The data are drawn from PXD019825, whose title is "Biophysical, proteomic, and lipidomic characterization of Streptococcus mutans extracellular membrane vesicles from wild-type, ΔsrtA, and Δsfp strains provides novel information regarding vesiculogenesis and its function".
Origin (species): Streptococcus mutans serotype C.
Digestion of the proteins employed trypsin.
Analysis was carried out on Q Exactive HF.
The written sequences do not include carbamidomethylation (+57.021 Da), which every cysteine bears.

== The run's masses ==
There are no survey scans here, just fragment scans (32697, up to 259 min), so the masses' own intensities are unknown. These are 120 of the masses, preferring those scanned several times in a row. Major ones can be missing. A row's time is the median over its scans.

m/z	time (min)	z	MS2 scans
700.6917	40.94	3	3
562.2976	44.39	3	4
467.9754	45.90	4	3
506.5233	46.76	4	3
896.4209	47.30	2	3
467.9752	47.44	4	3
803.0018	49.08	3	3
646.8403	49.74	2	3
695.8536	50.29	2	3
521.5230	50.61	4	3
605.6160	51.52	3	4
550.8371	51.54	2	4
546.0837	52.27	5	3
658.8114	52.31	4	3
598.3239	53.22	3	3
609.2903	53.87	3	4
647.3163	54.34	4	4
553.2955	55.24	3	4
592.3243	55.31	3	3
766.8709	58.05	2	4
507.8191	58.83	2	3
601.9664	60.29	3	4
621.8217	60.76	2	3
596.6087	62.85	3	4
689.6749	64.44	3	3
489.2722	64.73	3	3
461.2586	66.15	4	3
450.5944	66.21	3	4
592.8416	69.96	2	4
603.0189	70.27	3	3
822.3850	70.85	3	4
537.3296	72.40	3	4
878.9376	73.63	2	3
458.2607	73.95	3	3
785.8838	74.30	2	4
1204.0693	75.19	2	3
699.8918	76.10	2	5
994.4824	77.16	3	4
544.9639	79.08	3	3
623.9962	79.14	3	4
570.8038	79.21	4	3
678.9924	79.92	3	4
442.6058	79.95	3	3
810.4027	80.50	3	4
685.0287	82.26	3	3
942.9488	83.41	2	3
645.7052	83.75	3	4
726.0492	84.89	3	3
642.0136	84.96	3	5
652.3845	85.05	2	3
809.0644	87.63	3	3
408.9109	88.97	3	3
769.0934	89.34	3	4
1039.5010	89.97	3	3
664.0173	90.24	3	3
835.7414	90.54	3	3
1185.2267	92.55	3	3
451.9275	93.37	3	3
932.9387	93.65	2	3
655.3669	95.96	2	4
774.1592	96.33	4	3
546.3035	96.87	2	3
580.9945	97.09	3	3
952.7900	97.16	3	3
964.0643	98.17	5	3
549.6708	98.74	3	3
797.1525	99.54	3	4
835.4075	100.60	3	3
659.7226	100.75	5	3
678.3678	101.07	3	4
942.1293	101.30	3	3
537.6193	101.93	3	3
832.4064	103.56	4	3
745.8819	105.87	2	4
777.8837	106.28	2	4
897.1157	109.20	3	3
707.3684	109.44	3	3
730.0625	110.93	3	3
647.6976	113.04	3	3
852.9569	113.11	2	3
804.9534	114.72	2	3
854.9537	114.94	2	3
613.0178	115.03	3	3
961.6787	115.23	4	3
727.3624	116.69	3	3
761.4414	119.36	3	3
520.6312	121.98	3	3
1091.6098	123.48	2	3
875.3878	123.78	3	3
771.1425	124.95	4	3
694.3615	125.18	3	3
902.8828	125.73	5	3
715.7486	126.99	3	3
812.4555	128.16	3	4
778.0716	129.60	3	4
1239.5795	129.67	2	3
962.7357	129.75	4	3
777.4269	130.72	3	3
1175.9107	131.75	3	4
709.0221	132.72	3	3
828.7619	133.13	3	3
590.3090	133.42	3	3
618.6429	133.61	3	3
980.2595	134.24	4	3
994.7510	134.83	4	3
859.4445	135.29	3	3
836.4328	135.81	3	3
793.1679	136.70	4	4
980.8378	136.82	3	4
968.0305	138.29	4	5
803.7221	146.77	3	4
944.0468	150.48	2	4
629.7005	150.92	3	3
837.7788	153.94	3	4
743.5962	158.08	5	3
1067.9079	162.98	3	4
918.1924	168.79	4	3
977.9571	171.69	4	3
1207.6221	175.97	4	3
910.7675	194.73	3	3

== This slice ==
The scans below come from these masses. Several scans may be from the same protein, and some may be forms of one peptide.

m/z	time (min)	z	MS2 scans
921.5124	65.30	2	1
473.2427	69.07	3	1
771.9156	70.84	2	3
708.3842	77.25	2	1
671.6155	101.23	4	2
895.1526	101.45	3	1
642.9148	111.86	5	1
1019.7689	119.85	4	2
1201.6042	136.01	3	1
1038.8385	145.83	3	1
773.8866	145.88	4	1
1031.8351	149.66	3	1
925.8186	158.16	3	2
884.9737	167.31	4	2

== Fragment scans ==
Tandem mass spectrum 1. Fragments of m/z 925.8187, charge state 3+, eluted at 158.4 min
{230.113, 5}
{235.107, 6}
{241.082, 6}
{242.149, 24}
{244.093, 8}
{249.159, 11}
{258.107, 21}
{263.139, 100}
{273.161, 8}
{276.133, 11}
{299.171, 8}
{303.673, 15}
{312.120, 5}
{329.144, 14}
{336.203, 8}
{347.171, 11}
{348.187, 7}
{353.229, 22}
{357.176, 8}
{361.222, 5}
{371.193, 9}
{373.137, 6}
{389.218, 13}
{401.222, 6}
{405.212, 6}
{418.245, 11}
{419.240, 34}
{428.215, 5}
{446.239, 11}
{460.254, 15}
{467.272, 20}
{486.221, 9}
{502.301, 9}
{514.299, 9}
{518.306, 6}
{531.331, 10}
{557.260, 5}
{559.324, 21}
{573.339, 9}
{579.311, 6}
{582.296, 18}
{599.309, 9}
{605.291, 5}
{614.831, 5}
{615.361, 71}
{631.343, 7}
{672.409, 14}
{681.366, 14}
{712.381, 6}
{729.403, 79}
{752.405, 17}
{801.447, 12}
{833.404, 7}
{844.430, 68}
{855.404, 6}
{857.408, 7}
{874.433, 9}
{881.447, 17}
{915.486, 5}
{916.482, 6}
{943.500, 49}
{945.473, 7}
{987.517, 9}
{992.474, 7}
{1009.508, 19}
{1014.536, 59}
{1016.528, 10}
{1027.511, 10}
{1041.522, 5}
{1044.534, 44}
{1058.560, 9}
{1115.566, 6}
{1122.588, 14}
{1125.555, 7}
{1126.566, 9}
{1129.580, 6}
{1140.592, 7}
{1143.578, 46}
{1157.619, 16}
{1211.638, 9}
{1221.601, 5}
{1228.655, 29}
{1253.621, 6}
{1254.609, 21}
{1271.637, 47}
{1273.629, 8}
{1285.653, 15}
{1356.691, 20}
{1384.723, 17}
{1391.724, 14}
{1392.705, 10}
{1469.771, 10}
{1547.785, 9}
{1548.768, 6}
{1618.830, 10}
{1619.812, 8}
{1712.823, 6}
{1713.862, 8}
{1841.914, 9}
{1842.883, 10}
Proposed sequence: AVAGFLLENEIAYIQEAVDNPVRPF (0.99)
Source protein: Phosphoglycerate kinase (pgk, Q8DVV2)
Labelled peaks:
ion	m/z
y2	263.139
y3	419.240
y4	518.306
y5	615.361
y6	729.403
y7	844.430
y8	943.500
y9	1014.536
y10	1143.578
y11	1271.637
y12	1384.723
y13	1547.785
y14	1618.830
b3	242.149
b4	299.171
b5	446.239
b6	559.324
b7	672.409
b8	801.447
b9	915.486
b10	1044.534
b11	1157.619
b12	1228.655
b13	1391.724
y6-NH3	712.381
y11-H2O	1253.621
y11-NH3	1254.609
b10-NH3	1027.511
b11-NH3	1140.592
b12-NH3	1211.638
a5	418.245
a6	531.331
internal QE-CO	230.113
internal AY	235.107
internal EN	244.093
internal QE	258.107
internal AGF	276.133
internal QEA	329.144
internal PVR	353.229
internal LEN	357.176
internal IQE	371.193
internal ENE	373.137
internal AGFL	389.218
internal YIQ	405.212
internal NEIA	428.215
internal NPVR	467.272
internal LENE	486.221
b9 13C	916.482

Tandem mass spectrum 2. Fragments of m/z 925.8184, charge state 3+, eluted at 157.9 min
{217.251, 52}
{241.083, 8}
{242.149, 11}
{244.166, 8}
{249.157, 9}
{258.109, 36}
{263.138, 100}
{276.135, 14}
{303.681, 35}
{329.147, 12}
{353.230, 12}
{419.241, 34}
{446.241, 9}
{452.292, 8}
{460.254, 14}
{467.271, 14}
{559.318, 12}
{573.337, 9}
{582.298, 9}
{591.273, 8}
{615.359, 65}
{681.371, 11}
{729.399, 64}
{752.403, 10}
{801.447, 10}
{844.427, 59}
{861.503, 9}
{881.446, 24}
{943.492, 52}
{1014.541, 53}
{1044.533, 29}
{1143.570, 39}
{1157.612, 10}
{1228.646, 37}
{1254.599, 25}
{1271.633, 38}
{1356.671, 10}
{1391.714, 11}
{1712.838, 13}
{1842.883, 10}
The same precursor as scan 1. Recurring here: that scan's y3, y5, y6, y7, y8, y9, y10 and y11.
Proposed sequence: AVAGFLLENEIAYIQEAVDNPVRPF (0.99)
Source protein: Phosphoglycerate kinase (pgk, Q8DVV2)
Labelled peaks:
ion	m/z
y2	263.138
y3	419.241
y5	615.359
y6	729.399
y7	844.427
y8	943.492
y9	1014.541
y10	1143.570
y11	1271.633
b3	242.149
b5	446.241
b6	559.318
b8	801.447
b10	1044.533
b11	1157.612
b12	1228.646
b13	1391.714
y11-NH3	1254.599
internal QE	258.109
internal AGF	276.135
internal QEA	329.147
internal PVR	353.230
internal NPVR	467.271

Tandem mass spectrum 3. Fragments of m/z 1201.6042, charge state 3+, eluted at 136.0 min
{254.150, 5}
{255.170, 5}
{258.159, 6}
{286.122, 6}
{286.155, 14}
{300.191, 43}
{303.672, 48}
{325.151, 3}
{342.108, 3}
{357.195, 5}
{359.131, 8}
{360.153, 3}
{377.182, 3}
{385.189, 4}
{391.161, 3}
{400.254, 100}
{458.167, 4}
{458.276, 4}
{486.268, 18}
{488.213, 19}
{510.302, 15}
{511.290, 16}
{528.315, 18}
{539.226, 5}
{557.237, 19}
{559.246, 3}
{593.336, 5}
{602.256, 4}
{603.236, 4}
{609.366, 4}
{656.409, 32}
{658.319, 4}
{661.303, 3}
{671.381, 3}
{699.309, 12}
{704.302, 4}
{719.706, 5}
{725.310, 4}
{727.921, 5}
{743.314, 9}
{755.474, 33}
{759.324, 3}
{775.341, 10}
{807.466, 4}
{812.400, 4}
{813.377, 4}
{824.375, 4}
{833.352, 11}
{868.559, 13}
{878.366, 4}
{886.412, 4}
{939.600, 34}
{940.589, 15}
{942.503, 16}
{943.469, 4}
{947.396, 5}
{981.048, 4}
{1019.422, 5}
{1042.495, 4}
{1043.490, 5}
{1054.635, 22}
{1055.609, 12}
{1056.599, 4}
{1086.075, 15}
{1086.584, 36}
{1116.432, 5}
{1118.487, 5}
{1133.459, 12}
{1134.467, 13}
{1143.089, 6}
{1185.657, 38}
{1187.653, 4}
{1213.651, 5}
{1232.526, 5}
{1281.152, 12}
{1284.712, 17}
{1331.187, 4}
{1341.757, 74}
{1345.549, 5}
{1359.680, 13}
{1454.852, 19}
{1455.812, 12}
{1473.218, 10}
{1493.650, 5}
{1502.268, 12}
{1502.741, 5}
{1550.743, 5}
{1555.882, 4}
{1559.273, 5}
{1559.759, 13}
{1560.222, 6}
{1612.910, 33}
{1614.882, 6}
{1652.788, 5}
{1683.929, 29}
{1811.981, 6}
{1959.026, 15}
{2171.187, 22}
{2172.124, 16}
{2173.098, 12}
Proposed sequence: TVVWN(deam)GPMGVFENPDFQAGTIGVMDAIVKQPGVK (0.90)
Source protein: Phosphoglycerate kinase (pgk, Q8DVV2)
Labelled peaks:
ion	m/z
y4	400.254
y5	528.315
y6	656.409
y7	755.474
y8	868.559
y9	939.600
y10	1054.635
y11	1185.657
y11 2+	593.336
y12	1284.712
y13	1341.757
y13 2+	671.381
y14	1454.852
y14 2+	727.921
y15	1555.882
y16	1612.910
y17	1683.929
y18	1811.981
y21 2+	1086.075
y22 2+	1143.089
y24 2+	1281.152
y30 2+	1559.273
b3	300.191
b4	486.268
b6	658.319
b8	886.412
b10	1042.495
y5-NH3	511.290
y30-NH3 2+	1550.743
a4	458.276
internal PGV	254.150
internal VW-CO	258.159
internal GPM	286.122
internal VW	286.155
internal PDF	360.153
internal PMGV	385.189
internal FEN	391.161
internal FENP	488.213
internal PDFQA	559.246
internal PMGVFE	661.303
b10 13C	1043.490
y21 2+ 13C	1086.584

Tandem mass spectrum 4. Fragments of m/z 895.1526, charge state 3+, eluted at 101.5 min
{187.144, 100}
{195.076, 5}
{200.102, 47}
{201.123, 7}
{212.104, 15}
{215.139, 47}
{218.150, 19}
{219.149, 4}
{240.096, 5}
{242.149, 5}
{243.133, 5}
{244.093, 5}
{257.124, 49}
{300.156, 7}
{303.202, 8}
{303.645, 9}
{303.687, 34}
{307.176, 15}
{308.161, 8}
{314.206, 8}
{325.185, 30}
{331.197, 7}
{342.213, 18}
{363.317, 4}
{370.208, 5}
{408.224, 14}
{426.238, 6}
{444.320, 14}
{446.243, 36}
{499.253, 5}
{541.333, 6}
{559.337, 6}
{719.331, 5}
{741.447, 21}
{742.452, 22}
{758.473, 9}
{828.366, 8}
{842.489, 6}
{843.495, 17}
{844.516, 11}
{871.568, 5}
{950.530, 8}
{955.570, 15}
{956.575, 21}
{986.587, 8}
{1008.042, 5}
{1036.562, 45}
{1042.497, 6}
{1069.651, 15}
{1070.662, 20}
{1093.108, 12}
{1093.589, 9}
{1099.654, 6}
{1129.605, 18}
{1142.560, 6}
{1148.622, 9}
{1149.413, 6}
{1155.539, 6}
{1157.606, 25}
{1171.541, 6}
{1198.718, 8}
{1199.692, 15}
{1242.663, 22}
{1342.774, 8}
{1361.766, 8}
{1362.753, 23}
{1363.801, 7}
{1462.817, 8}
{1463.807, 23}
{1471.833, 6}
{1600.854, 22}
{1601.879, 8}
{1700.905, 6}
Proposed sequence: AQGIEIGDSLVEEDKLDIAKDLLAK (0.99)
Source protein: Phosphoglycerate kinase (pgk, Q8DVV2)
Labelled peaks:
ion	m/z
y2	218.150
y4	444.320
y5	559.337
y7	758.473
y8	871.568
y9	986.587
y10	1099.654
y12	1342.774
y13	1471.833
y14	1600.854
y17 2+	950.530
y18 2+	1008.042
y19 2+	1036.562
y20 2+	1093.108
y21 2+	1157.606
y23 2+	1242.663
b2	200.102
b3	257.124
b4	370.208
b5	499.253
y2-NH3	201.123
y3-NH3	314.206
y5-H2O	541.333
y7-NH3	741.447
y21-H2O 2+	1148.622
b3-NH3	240.096
a4	342.213
internal GIE	300.156

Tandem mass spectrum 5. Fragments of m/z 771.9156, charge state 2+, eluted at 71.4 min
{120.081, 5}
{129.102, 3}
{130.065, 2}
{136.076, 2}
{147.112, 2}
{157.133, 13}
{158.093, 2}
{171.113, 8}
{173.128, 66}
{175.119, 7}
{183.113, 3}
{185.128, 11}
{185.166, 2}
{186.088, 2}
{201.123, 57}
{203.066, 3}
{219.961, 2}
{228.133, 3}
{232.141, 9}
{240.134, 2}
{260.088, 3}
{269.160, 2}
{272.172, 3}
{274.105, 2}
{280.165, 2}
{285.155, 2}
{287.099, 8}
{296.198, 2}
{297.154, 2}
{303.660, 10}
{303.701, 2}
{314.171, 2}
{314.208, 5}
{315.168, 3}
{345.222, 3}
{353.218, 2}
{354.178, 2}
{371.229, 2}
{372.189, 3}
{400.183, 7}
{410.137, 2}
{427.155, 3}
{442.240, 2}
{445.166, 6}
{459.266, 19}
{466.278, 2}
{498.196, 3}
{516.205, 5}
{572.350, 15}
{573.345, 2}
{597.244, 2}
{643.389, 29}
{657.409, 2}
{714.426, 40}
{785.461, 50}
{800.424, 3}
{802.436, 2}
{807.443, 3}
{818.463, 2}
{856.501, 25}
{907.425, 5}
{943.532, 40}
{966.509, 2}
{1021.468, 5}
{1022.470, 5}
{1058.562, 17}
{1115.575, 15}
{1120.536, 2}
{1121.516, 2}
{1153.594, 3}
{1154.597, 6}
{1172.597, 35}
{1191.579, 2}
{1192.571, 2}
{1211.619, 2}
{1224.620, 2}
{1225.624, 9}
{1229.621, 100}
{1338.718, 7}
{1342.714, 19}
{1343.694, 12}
Proposed sequence: SIIGGGDSAAAAINLGR (0.99)
Source protein: Phosphoglycerate kinase (pgk, Q8DVV2)
Labelled peaks:
ion	m/z
y1	175.119
y2	232.141
y3	345.222
y4	459.266
y5	572.350
y6	643.389
y7	714.426
y8	785.461
y9	856.501
y10	943.532
y11	1058.562
y12	1115.575
y13	1172.597
y14	1229.621
y15	1342.714
b2	201.123
b3	314.208
b4	371.229
y1-NH3	158.093
y4-NH3	442.240
y13-H2O	1154.597
y14-H2O	1211.619
b2-H2O	183.113
b3-H2O	296.198
b4-H2O	353.218
a2	173.128
internal IG	171.113
internal DS	203.066
internal IN	228.133
internal GDS	260.088
internal DSA	274.105
internal NLG	285.155
internal GGGD	287.099
Apparently also in the isolation window: ALEVATTRPETMFGDTAVAVNPNDDRYK (4+), giving y1 147.112, b2 185.128, b3 314.171, y3 466.278, y7 907.425, y8 1021.468, y9 1120.536, y10 1191.579

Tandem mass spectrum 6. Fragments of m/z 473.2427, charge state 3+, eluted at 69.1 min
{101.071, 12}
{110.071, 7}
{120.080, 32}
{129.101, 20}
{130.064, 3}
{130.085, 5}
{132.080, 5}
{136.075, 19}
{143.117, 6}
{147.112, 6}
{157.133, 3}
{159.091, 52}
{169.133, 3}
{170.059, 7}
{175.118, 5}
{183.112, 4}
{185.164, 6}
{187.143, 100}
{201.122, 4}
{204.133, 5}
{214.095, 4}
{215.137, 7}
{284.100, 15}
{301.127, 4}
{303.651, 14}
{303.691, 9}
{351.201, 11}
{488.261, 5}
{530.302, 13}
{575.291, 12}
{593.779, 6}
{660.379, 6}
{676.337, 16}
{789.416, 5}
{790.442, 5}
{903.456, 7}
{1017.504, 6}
Proposed sequence: TLWNNLTSHFGK (0.90)
Source protein: Ribosomal RNA small subunit methyltransferase A (rsmA, A0AAX1K165)
Labelled peaks:
ion	m/z
y1	147.112
y2	204.133
y3	351.201
y4	488.261
y5	575.291
y6	676.337
y7	789.416
y8	903.456
y9	1017.504
b2	215.137
y1-H2O	129.101
y1-NH3	130.085
y10-NH3 2+	593.779
a2	187.143
internal WN	301.127
imm(H)	110.071
imm(F)	120.080
imm(W)	159.091

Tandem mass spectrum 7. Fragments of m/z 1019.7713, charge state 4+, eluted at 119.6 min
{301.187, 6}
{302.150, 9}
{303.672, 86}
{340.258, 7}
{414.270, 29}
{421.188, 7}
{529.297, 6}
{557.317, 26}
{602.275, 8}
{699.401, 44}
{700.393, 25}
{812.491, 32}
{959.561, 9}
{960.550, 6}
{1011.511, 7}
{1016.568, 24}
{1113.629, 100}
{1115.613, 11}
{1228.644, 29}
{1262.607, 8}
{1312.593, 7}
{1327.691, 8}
Proposed sequence: LILPVDSKEANAFADYTEVKDTEGAAVDPGFLGLDIGPK (0.90)
Source protein: Phosphoglycerate kinase (pgk, Q8DVV2)
Labelled peaks:
ion	m/z
y3	301.187
y4	414.270
y5	529.297
y7	699.401
y8	812.491
y9	959.561
y10	1016.568
y11	1113.629
y11 2+	557.317
y12	1228.644
b3	340.258
internal PGF	302.150

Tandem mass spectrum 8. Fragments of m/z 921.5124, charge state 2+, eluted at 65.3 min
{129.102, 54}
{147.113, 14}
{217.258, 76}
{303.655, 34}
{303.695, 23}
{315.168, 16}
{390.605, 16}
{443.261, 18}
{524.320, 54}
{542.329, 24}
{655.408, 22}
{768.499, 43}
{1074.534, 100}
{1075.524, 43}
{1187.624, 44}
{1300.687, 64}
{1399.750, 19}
Proposed sequence: KADKVLIGGGMTYTFLK (0.90)
Source protein: Phosphoglycerate kinase (pgk, Q8DVV2)
Labelled peaks:
ion	m/z
y1	147.113
y10	1074.534
y11	1187.624
y12	1300.687
y13	1399.750
b3	315.168
b4	443.261
b5	542.329
b6	655.408
b7	768.499
y1-H2O	129.102
b5-H2O	524.320

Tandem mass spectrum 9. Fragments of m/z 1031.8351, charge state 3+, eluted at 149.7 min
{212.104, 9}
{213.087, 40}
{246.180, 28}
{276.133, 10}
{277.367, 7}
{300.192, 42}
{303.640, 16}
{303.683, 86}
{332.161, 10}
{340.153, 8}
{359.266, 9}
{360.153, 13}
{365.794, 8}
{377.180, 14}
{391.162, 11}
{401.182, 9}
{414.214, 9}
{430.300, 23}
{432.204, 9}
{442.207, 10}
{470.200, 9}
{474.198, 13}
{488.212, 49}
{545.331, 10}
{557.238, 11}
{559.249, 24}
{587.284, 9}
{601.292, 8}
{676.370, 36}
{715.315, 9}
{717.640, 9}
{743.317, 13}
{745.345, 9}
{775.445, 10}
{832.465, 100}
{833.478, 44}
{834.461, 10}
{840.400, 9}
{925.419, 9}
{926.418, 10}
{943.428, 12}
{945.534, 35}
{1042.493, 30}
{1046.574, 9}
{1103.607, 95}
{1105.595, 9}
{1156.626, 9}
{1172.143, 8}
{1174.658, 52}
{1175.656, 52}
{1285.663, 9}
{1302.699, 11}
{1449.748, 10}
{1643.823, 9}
Compared with scan 3, the neutral mass is about 509.31 Da lighter. Recurring here: scan 3's b3 and b10. Moved by the same mass: scan 3's y9 to 430.300 (y4 here), y10 to 545.331 (y5 here), y13 to 832.465 (y8 here), y14 to 945.534 (y9 here), y15 to 1046.574 (y10 here).
Proposed sequence: TVVWN(deam)GPMGVFENPDFQAGTIGVMDAIVK (0.95)
Source protein: Phosphoglycerate kinase (pgk, Q8DVV2)
Labelled peaks:
ion	m/z
y2	246.180
y3	359.266
y4	430.300
y5	545.331
y6	676.370
y7	775.445
y8	832.465
y9	945.534
y10	1046.574
y11	1103.607
y12	1174.658
y13	1302.699
y14	1449.748
b3	300.192
b5	601.292
b9	943.428
b10	1042.493
y12-H2O	1156.626
y13-NH3	1285.663
y16-H2O	1643.823
b9-H2O	925.419
b9-NH3	926.418
internal NP	212.104
internal PD	213.087
internal FQ	276.133
internal PDF	360.153
internal FEN	391.162
internal VWN(deam)	401.182
internal NPDF	474.198
internal FENP	488.212
internal PDFQA	559.249
y12 13C	1175.656

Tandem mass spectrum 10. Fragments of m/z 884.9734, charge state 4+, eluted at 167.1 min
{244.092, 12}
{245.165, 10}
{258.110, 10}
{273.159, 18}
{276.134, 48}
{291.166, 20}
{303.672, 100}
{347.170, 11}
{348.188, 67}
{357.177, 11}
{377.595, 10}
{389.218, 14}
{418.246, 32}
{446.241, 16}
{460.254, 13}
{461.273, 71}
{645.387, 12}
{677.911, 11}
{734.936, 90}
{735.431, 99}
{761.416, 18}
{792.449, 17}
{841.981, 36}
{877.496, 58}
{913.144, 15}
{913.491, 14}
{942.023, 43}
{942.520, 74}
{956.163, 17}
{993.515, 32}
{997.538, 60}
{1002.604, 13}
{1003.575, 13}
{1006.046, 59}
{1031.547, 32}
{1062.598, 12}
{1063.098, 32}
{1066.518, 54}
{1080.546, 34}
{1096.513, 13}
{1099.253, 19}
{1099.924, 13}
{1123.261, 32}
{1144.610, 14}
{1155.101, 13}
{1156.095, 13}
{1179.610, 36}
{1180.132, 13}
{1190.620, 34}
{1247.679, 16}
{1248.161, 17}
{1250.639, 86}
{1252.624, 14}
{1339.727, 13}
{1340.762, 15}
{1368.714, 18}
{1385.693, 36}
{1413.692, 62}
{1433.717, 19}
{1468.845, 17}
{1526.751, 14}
Proposed sequence: AVAGFLLENEIAYIQEAVDNPVRPFIAILGGSK with a sodium ion in place of a proton (+21.982 Da) (unlocalised) (0.90)
Source protein: Phosphoglycerate kinase (pgk, Q8DVV2)
Labelled peaks:
ion	m/z
y3	291.166
y4	348.188
y5	461.273
y7	645.387
y10	1002.604
y13 2+	677.911
y14	1468.845
y14 2+	734.936
y15 2+	792.449
y16 2+	841.981
y17 2+	877.496
y18 2+	942.023
y19 2+	1006.046
y20 2+	1062.598
y25 2+	1368.714
y27 3+	993.515
y30 3+	1099.253
b5	446.241
b10	1066.518
b11	1179.610
b12	1250.639
b13	1413.692
y3-H2O	273.159
y19-NH3 2+	997.538
a5	418.246
internal EN	244.092
internal QE	258.110
internal AGF	276.134
internal LEN	357.177
internal AGFL	389.218
y14 2+ 13C	735.431
y18 2+ 13C	942.520

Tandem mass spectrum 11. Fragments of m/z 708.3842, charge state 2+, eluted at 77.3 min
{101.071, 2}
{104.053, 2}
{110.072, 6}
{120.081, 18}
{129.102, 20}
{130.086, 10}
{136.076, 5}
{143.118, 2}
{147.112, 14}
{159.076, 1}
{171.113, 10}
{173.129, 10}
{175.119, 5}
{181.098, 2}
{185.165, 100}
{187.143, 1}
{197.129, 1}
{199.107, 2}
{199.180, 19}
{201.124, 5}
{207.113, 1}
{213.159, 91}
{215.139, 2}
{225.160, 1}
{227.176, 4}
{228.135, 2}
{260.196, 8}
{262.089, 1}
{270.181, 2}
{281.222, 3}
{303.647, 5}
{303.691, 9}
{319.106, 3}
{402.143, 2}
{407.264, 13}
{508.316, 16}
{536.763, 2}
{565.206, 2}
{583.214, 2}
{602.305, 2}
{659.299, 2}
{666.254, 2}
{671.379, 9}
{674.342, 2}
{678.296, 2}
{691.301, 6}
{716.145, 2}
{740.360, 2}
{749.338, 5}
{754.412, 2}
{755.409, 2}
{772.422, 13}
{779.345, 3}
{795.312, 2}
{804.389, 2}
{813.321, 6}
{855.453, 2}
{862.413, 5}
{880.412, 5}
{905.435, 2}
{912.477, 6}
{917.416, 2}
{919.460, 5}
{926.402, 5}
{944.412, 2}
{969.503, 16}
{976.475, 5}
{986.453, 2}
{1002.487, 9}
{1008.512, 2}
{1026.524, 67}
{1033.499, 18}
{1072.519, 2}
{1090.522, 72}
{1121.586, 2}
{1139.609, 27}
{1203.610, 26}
Proposed sequence: VLIGGGM(ox)TYTFLK (0.99)
Source protein: Phosphoglycerate kinase (pgk, Q8DVV2)
Labelled peaks:
ion	m/z
y1	147.112
y2	260.196
y3	407.264
y4	508.316
y5	671.379
y6	772.422
y7	919.460
y8	976.475
y9	1033.499
y10	1090.522
y11	1203.610
y11 2+	602.305
b2	213.159
y1-H2O	129.102
y1-NH3	130.086
y6-H2O	754.412
y7-CH4SO	855.453
y8-CH4SO	912.477
y9-CH4SO	969.503
y10-CH4SO	1026.524
y10-H2O	1072.519
y10-H2O 2+	536.763
y11-CH4SO	1139.609
a2	185.165
internal IG-CO	143.118
internal IG	171.113
internal LI-CO	199.180
internal LI	227.176
internal IGG	228.135
internal GGGM(ox)	319.106
imm(M)	104.053
imm(F)	120.081
imm(Y)	136.076

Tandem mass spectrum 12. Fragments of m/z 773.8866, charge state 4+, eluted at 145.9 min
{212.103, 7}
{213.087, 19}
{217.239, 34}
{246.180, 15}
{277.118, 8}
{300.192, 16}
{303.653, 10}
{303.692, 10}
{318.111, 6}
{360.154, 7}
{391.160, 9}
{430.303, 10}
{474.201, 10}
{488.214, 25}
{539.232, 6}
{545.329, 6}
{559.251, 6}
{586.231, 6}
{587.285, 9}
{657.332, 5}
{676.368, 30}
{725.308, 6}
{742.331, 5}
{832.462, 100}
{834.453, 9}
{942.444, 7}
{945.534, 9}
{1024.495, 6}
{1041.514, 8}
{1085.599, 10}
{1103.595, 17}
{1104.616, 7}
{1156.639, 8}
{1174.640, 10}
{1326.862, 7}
Relative to scan 9, this peptide measures about 0.97 Da lighter. Recurring here: that scan's y2, y4, y5, y6, y8, y9, y11 and y12. Moved by the same mass: scan 9's b9 to 942.444, b10 to 1041.514.
Proposed sequence: TVVWNGPMGVFENPDFQAGTIGVMDAIVK (0.90)
Source protein: Phosphoglycerate kinase (pgk, Q8DVV2)
Labelled peaks:
ion	m/z
y2	246.180
y4	430.303
y5	545.329
y6	676.368
y8	832.462
y9	945.534
y11	1103.595
y12	1174.640
b3	300.192
b6	657.332
b9	942.444
b10	1041.514
y11-H2O	1085.599
y12-H2O	1156.639
b10-NH3	1024.495
internal NP	212.103
internal PD	213.087
internal FE	277.118
internal MDA	318.111
internal PDF	360.154
internal FEN	391.160
internal FENP	488.214
internal PDFQA	559.251

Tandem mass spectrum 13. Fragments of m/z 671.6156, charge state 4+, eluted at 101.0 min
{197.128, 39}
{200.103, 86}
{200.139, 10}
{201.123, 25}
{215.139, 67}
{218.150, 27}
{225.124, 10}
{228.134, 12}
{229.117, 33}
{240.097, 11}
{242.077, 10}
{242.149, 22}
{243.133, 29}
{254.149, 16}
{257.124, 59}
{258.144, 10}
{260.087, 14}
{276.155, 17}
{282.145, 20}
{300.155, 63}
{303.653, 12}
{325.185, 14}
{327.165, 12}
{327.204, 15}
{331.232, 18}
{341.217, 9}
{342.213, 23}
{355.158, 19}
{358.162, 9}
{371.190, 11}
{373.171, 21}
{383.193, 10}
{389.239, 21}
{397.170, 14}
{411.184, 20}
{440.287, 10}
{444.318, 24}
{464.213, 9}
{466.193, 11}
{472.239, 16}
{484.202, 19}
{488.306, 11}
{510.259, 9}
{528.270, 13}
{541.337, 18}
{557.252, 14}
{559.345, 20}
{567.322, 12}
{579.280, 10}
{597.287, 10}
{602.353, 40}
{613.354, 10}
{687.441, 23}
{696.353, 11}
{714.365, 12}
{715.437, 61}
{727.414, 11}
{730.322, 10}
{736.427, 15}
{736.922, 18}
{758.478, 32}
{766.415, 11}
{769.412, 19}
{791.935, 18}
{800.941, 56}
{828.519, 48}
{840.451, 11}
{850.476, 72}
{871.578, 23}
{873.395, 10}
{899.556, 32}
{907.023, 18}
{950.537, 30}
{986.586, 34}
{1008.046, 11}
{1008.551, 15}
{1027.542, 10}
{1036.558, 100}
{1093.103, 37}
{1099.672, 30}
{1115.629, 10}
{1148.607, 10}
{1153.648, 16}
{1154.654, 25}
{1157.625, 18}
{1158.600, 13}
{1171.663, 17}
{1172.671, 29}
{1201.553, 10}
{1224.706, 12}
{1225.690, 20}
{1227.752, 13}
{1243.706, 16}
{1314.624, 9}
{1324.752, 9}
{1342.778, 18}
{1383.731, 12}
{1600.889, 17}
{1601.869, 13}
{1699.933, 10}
The same neutral mass as scan 4, in a different charge state and at about the same time. The peaks in common include that scan's y10, y12, y14, y17 2+, y18 2+, y19 2+, y20 2+ and y21 2+.
Proposed sequence: AQGIEIGDSLVEEDKLDIAKDLLAK (0.99)
Source protein: Phosphoglycerate kinase (pgk, Q8DVV2)
Labelled peaks:
ion	m/z
y2	218.150
y3	331.232
y4	444.318
y5	559.345
y6	687.441
y7	758.478
y9	986.586
y10	1099.672
y11	1227.752
y12	1342.778
y13 2+	736.427
y14	1600.889
y14 2+	800.941
y15	1699.933
y15 2+	850.476
y15 3+	567.322
y16 2+	907.023
y17 2+	950.537
y18 2+	1008.046
y19 2+	1036.558
y20 2+	1093.103
y21 2+	1157.625
b2	200.103
b3	257.124
y2-H2O	200.139
y2-NH3	201.123
y5-H2O	541.337
y13-H2O 2+	727.414
y14-H2O 2+	791.935
y19-H2O 2+	1027.542
y21-H2O 2+	1148.607
b3-NH3	240.097
internal IE-CO	215.139
internal IE-H2O	225.124
internal VE	229.117
internal GDS-H2O	242.077
internal IE	243.133
internal GDS	260.087
internal GIE-H2O	282.145
internal GIE	300.155
internal EDK-H2O	355.158
internal VEE	358.162
internal EDK	373.171
internal DKLD	472.239
y18 2+ 13C	1008.551

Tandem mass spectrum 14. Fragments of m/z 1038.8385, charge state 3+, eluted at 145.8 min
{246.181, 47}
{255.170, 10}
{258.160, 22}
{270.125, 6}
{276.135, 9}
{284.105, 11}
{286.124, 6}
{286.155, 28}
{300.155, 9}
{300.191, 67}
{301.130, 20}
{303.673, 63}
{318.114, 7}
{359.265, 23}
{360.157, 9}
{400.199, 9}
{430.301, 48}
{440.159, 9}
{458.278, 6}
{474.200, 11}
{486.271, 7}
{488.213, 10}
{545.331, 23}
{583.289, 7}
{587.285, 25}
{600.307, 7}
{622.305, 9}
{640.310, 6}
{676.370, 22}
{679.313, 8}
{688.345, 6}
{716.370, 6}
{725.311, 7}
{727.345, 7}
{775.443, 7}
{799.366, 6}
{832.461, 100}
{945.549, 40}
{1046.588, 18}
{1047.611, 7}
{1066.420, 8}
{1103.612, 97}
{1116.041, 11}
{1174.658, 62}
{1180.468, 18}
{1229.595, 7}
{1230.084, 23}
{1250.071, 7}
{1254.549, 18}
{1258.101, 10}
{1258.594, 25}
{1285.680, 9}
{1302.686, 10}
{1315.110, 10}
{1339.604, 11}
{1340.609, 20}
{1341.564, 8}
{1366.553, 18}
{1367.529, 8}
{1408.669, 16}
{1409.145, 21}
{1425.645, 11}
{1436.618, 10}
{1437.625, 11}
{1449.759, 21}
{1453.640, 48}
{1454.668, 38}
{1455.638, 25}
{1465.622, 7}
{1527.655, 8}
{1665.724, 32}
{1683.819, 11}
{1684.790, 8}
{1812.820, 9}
Compared with scan 12, this peptide measures about 21.98 Da heavier. Recurring here: scan 12's y2, y4, y5, y6, y8, y9, y11 and y12.
Proposed sequence: TVVWNGPMGVFENPDFQAGTIGVMDAIVK and a sodium ion in place of a proton (+21.982 Da), position not fixed by the fragments (0.90)
Source protein: Phosphoglycerate kinase (pgk, Q8DVV2)
Labelled peaks:
ion	m/z
y2	246.181
y3	359.265
y4	430.301
y5	545.331
y6	676.370
y7	775.443
y8	832.461
y9	945.549
y10	1046.588
y11	1103.612
y12	1174.658
y13	1302.686
y14	1449.759
y23 2+	1229.595
y24 2+	1258.101
y25 2+	1315.110
b3	300.191
b4	486.271
b5	600.307
b12	1339.604
b13	1453.640
b15	1665.724
b16	1812.820
y13-NH3	1285.680
b5-NH3	583.289
b6-NH3	640.310
b13-NH3	1436.618
a4	458.278
internal VW-CO	258.160
internal FQ	276.135
internal GPM	286.124
internal VW	286.155
internal DAI	300.155
internal WN	301.130
internal MDA	318.114
internal PDF	360.157
internal VWN	400.199
internal NPDF	474.200
internal PDFQ	488.213
y24 2+ 13C	1258.594
b13-NH3 13C	1437.625

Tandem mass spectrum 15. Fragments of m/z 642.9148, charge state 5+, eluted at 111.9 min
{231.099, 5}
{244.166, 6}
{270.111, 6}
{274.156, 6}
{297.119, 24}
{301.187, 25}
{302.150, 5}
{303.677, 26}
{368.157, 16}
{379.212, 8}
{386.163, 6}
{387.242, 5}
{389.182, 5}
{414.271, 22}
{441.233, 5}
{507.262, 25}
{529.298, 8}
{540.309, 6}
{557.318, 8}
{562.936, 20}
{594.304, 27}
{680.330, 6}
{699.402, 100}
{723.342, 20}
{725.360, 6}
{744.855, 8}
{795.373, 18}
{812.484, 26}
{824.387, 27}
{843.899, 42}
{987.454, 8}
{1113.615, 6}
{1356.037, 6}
Against scan 7, the neutral mass is about 865.52 Da lighter. The peaks in common include that scan's y3, y4, y5, y7, y8, y11 and y11 2+.
Proposed sequence: EANAFADYTEVKDTEGAAVDPGFLGLDIGPK (0.90)
Source protein: Phosphoglycerate kinase (pgk, Q8DVV2)
Labelled peaks:
ion	m/z
y2	244.166
y3	301.187
y4	414.271
y5	529.298
y7	699.402
y8	812.484
y11	1113.615
y11 2+	557.318
b4	386.163
b3-H2O	297.119
b4-H2O	368.157
internal TE	231.099
internal PGF	302.150

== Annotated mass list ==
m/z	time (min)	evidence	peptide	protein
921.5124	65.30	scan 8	KADKVLIGGGMTYTFLK	pgk
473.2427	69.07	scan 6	TLWNNLTSHFGK	rsmA
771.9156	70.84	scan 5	SIIGGGDSAAAAINLGR	pgk
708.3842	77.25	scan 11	VLIGGGM(ox)TYTFLK	pgk
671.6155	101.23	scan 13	AQGIEIGDSLVEEDKLDIAKDLLAK	pgk
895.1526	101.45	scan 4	AQGIEIGDSLVEEDKLDIAKDLLAK	pgk
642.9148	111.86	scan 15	EANAFADYTEVKDTEGAAVDPGFLGLDIGPK	pgk
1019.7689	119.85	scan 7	LILPVDSKEANAFADYTEVKDTEGAAVDPGFLGLDIGPK	pgk
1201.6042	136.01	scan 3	TVVWN(deam)GPMGVFENPDFQAGTIGVMDAIVKQPGVK	pgk
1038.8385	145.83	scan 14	TVVWNGPMGVFENPDFQAGTIGVMDAIVK with a sodium ion in place of a proton (+21.982 Da) (unlocalised)	pgk
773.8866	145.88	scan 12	TVVWNGPMGVFENPDFQAGTIGVMDAIVK	pgk
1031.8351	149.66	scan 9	TVVWN(deam)GPMGVFENPDFQAGTIGVMDAIVK	pgk
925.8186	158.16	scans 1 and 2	AVAGFLLENEIAYIQEAVDNPVRPF	pgk
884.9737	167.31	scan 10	AVAGFLLENEIAYIQEAVDNPVRPFIAILGGSK + a sodium ion in place of a proton (+21.982 Da) (site open)	pgk

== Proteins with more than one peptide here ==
- Scans 1, 2, 3, 4, 5, 7, 8, 9, 10, 11, 12, 13, 14 and 15: 10 peptides of Phosphoglycerate kinase (pgk, Q8DVV2). These scans cover residues 172-204, 218-259, 264-302 and 316-366 of its 398 residues.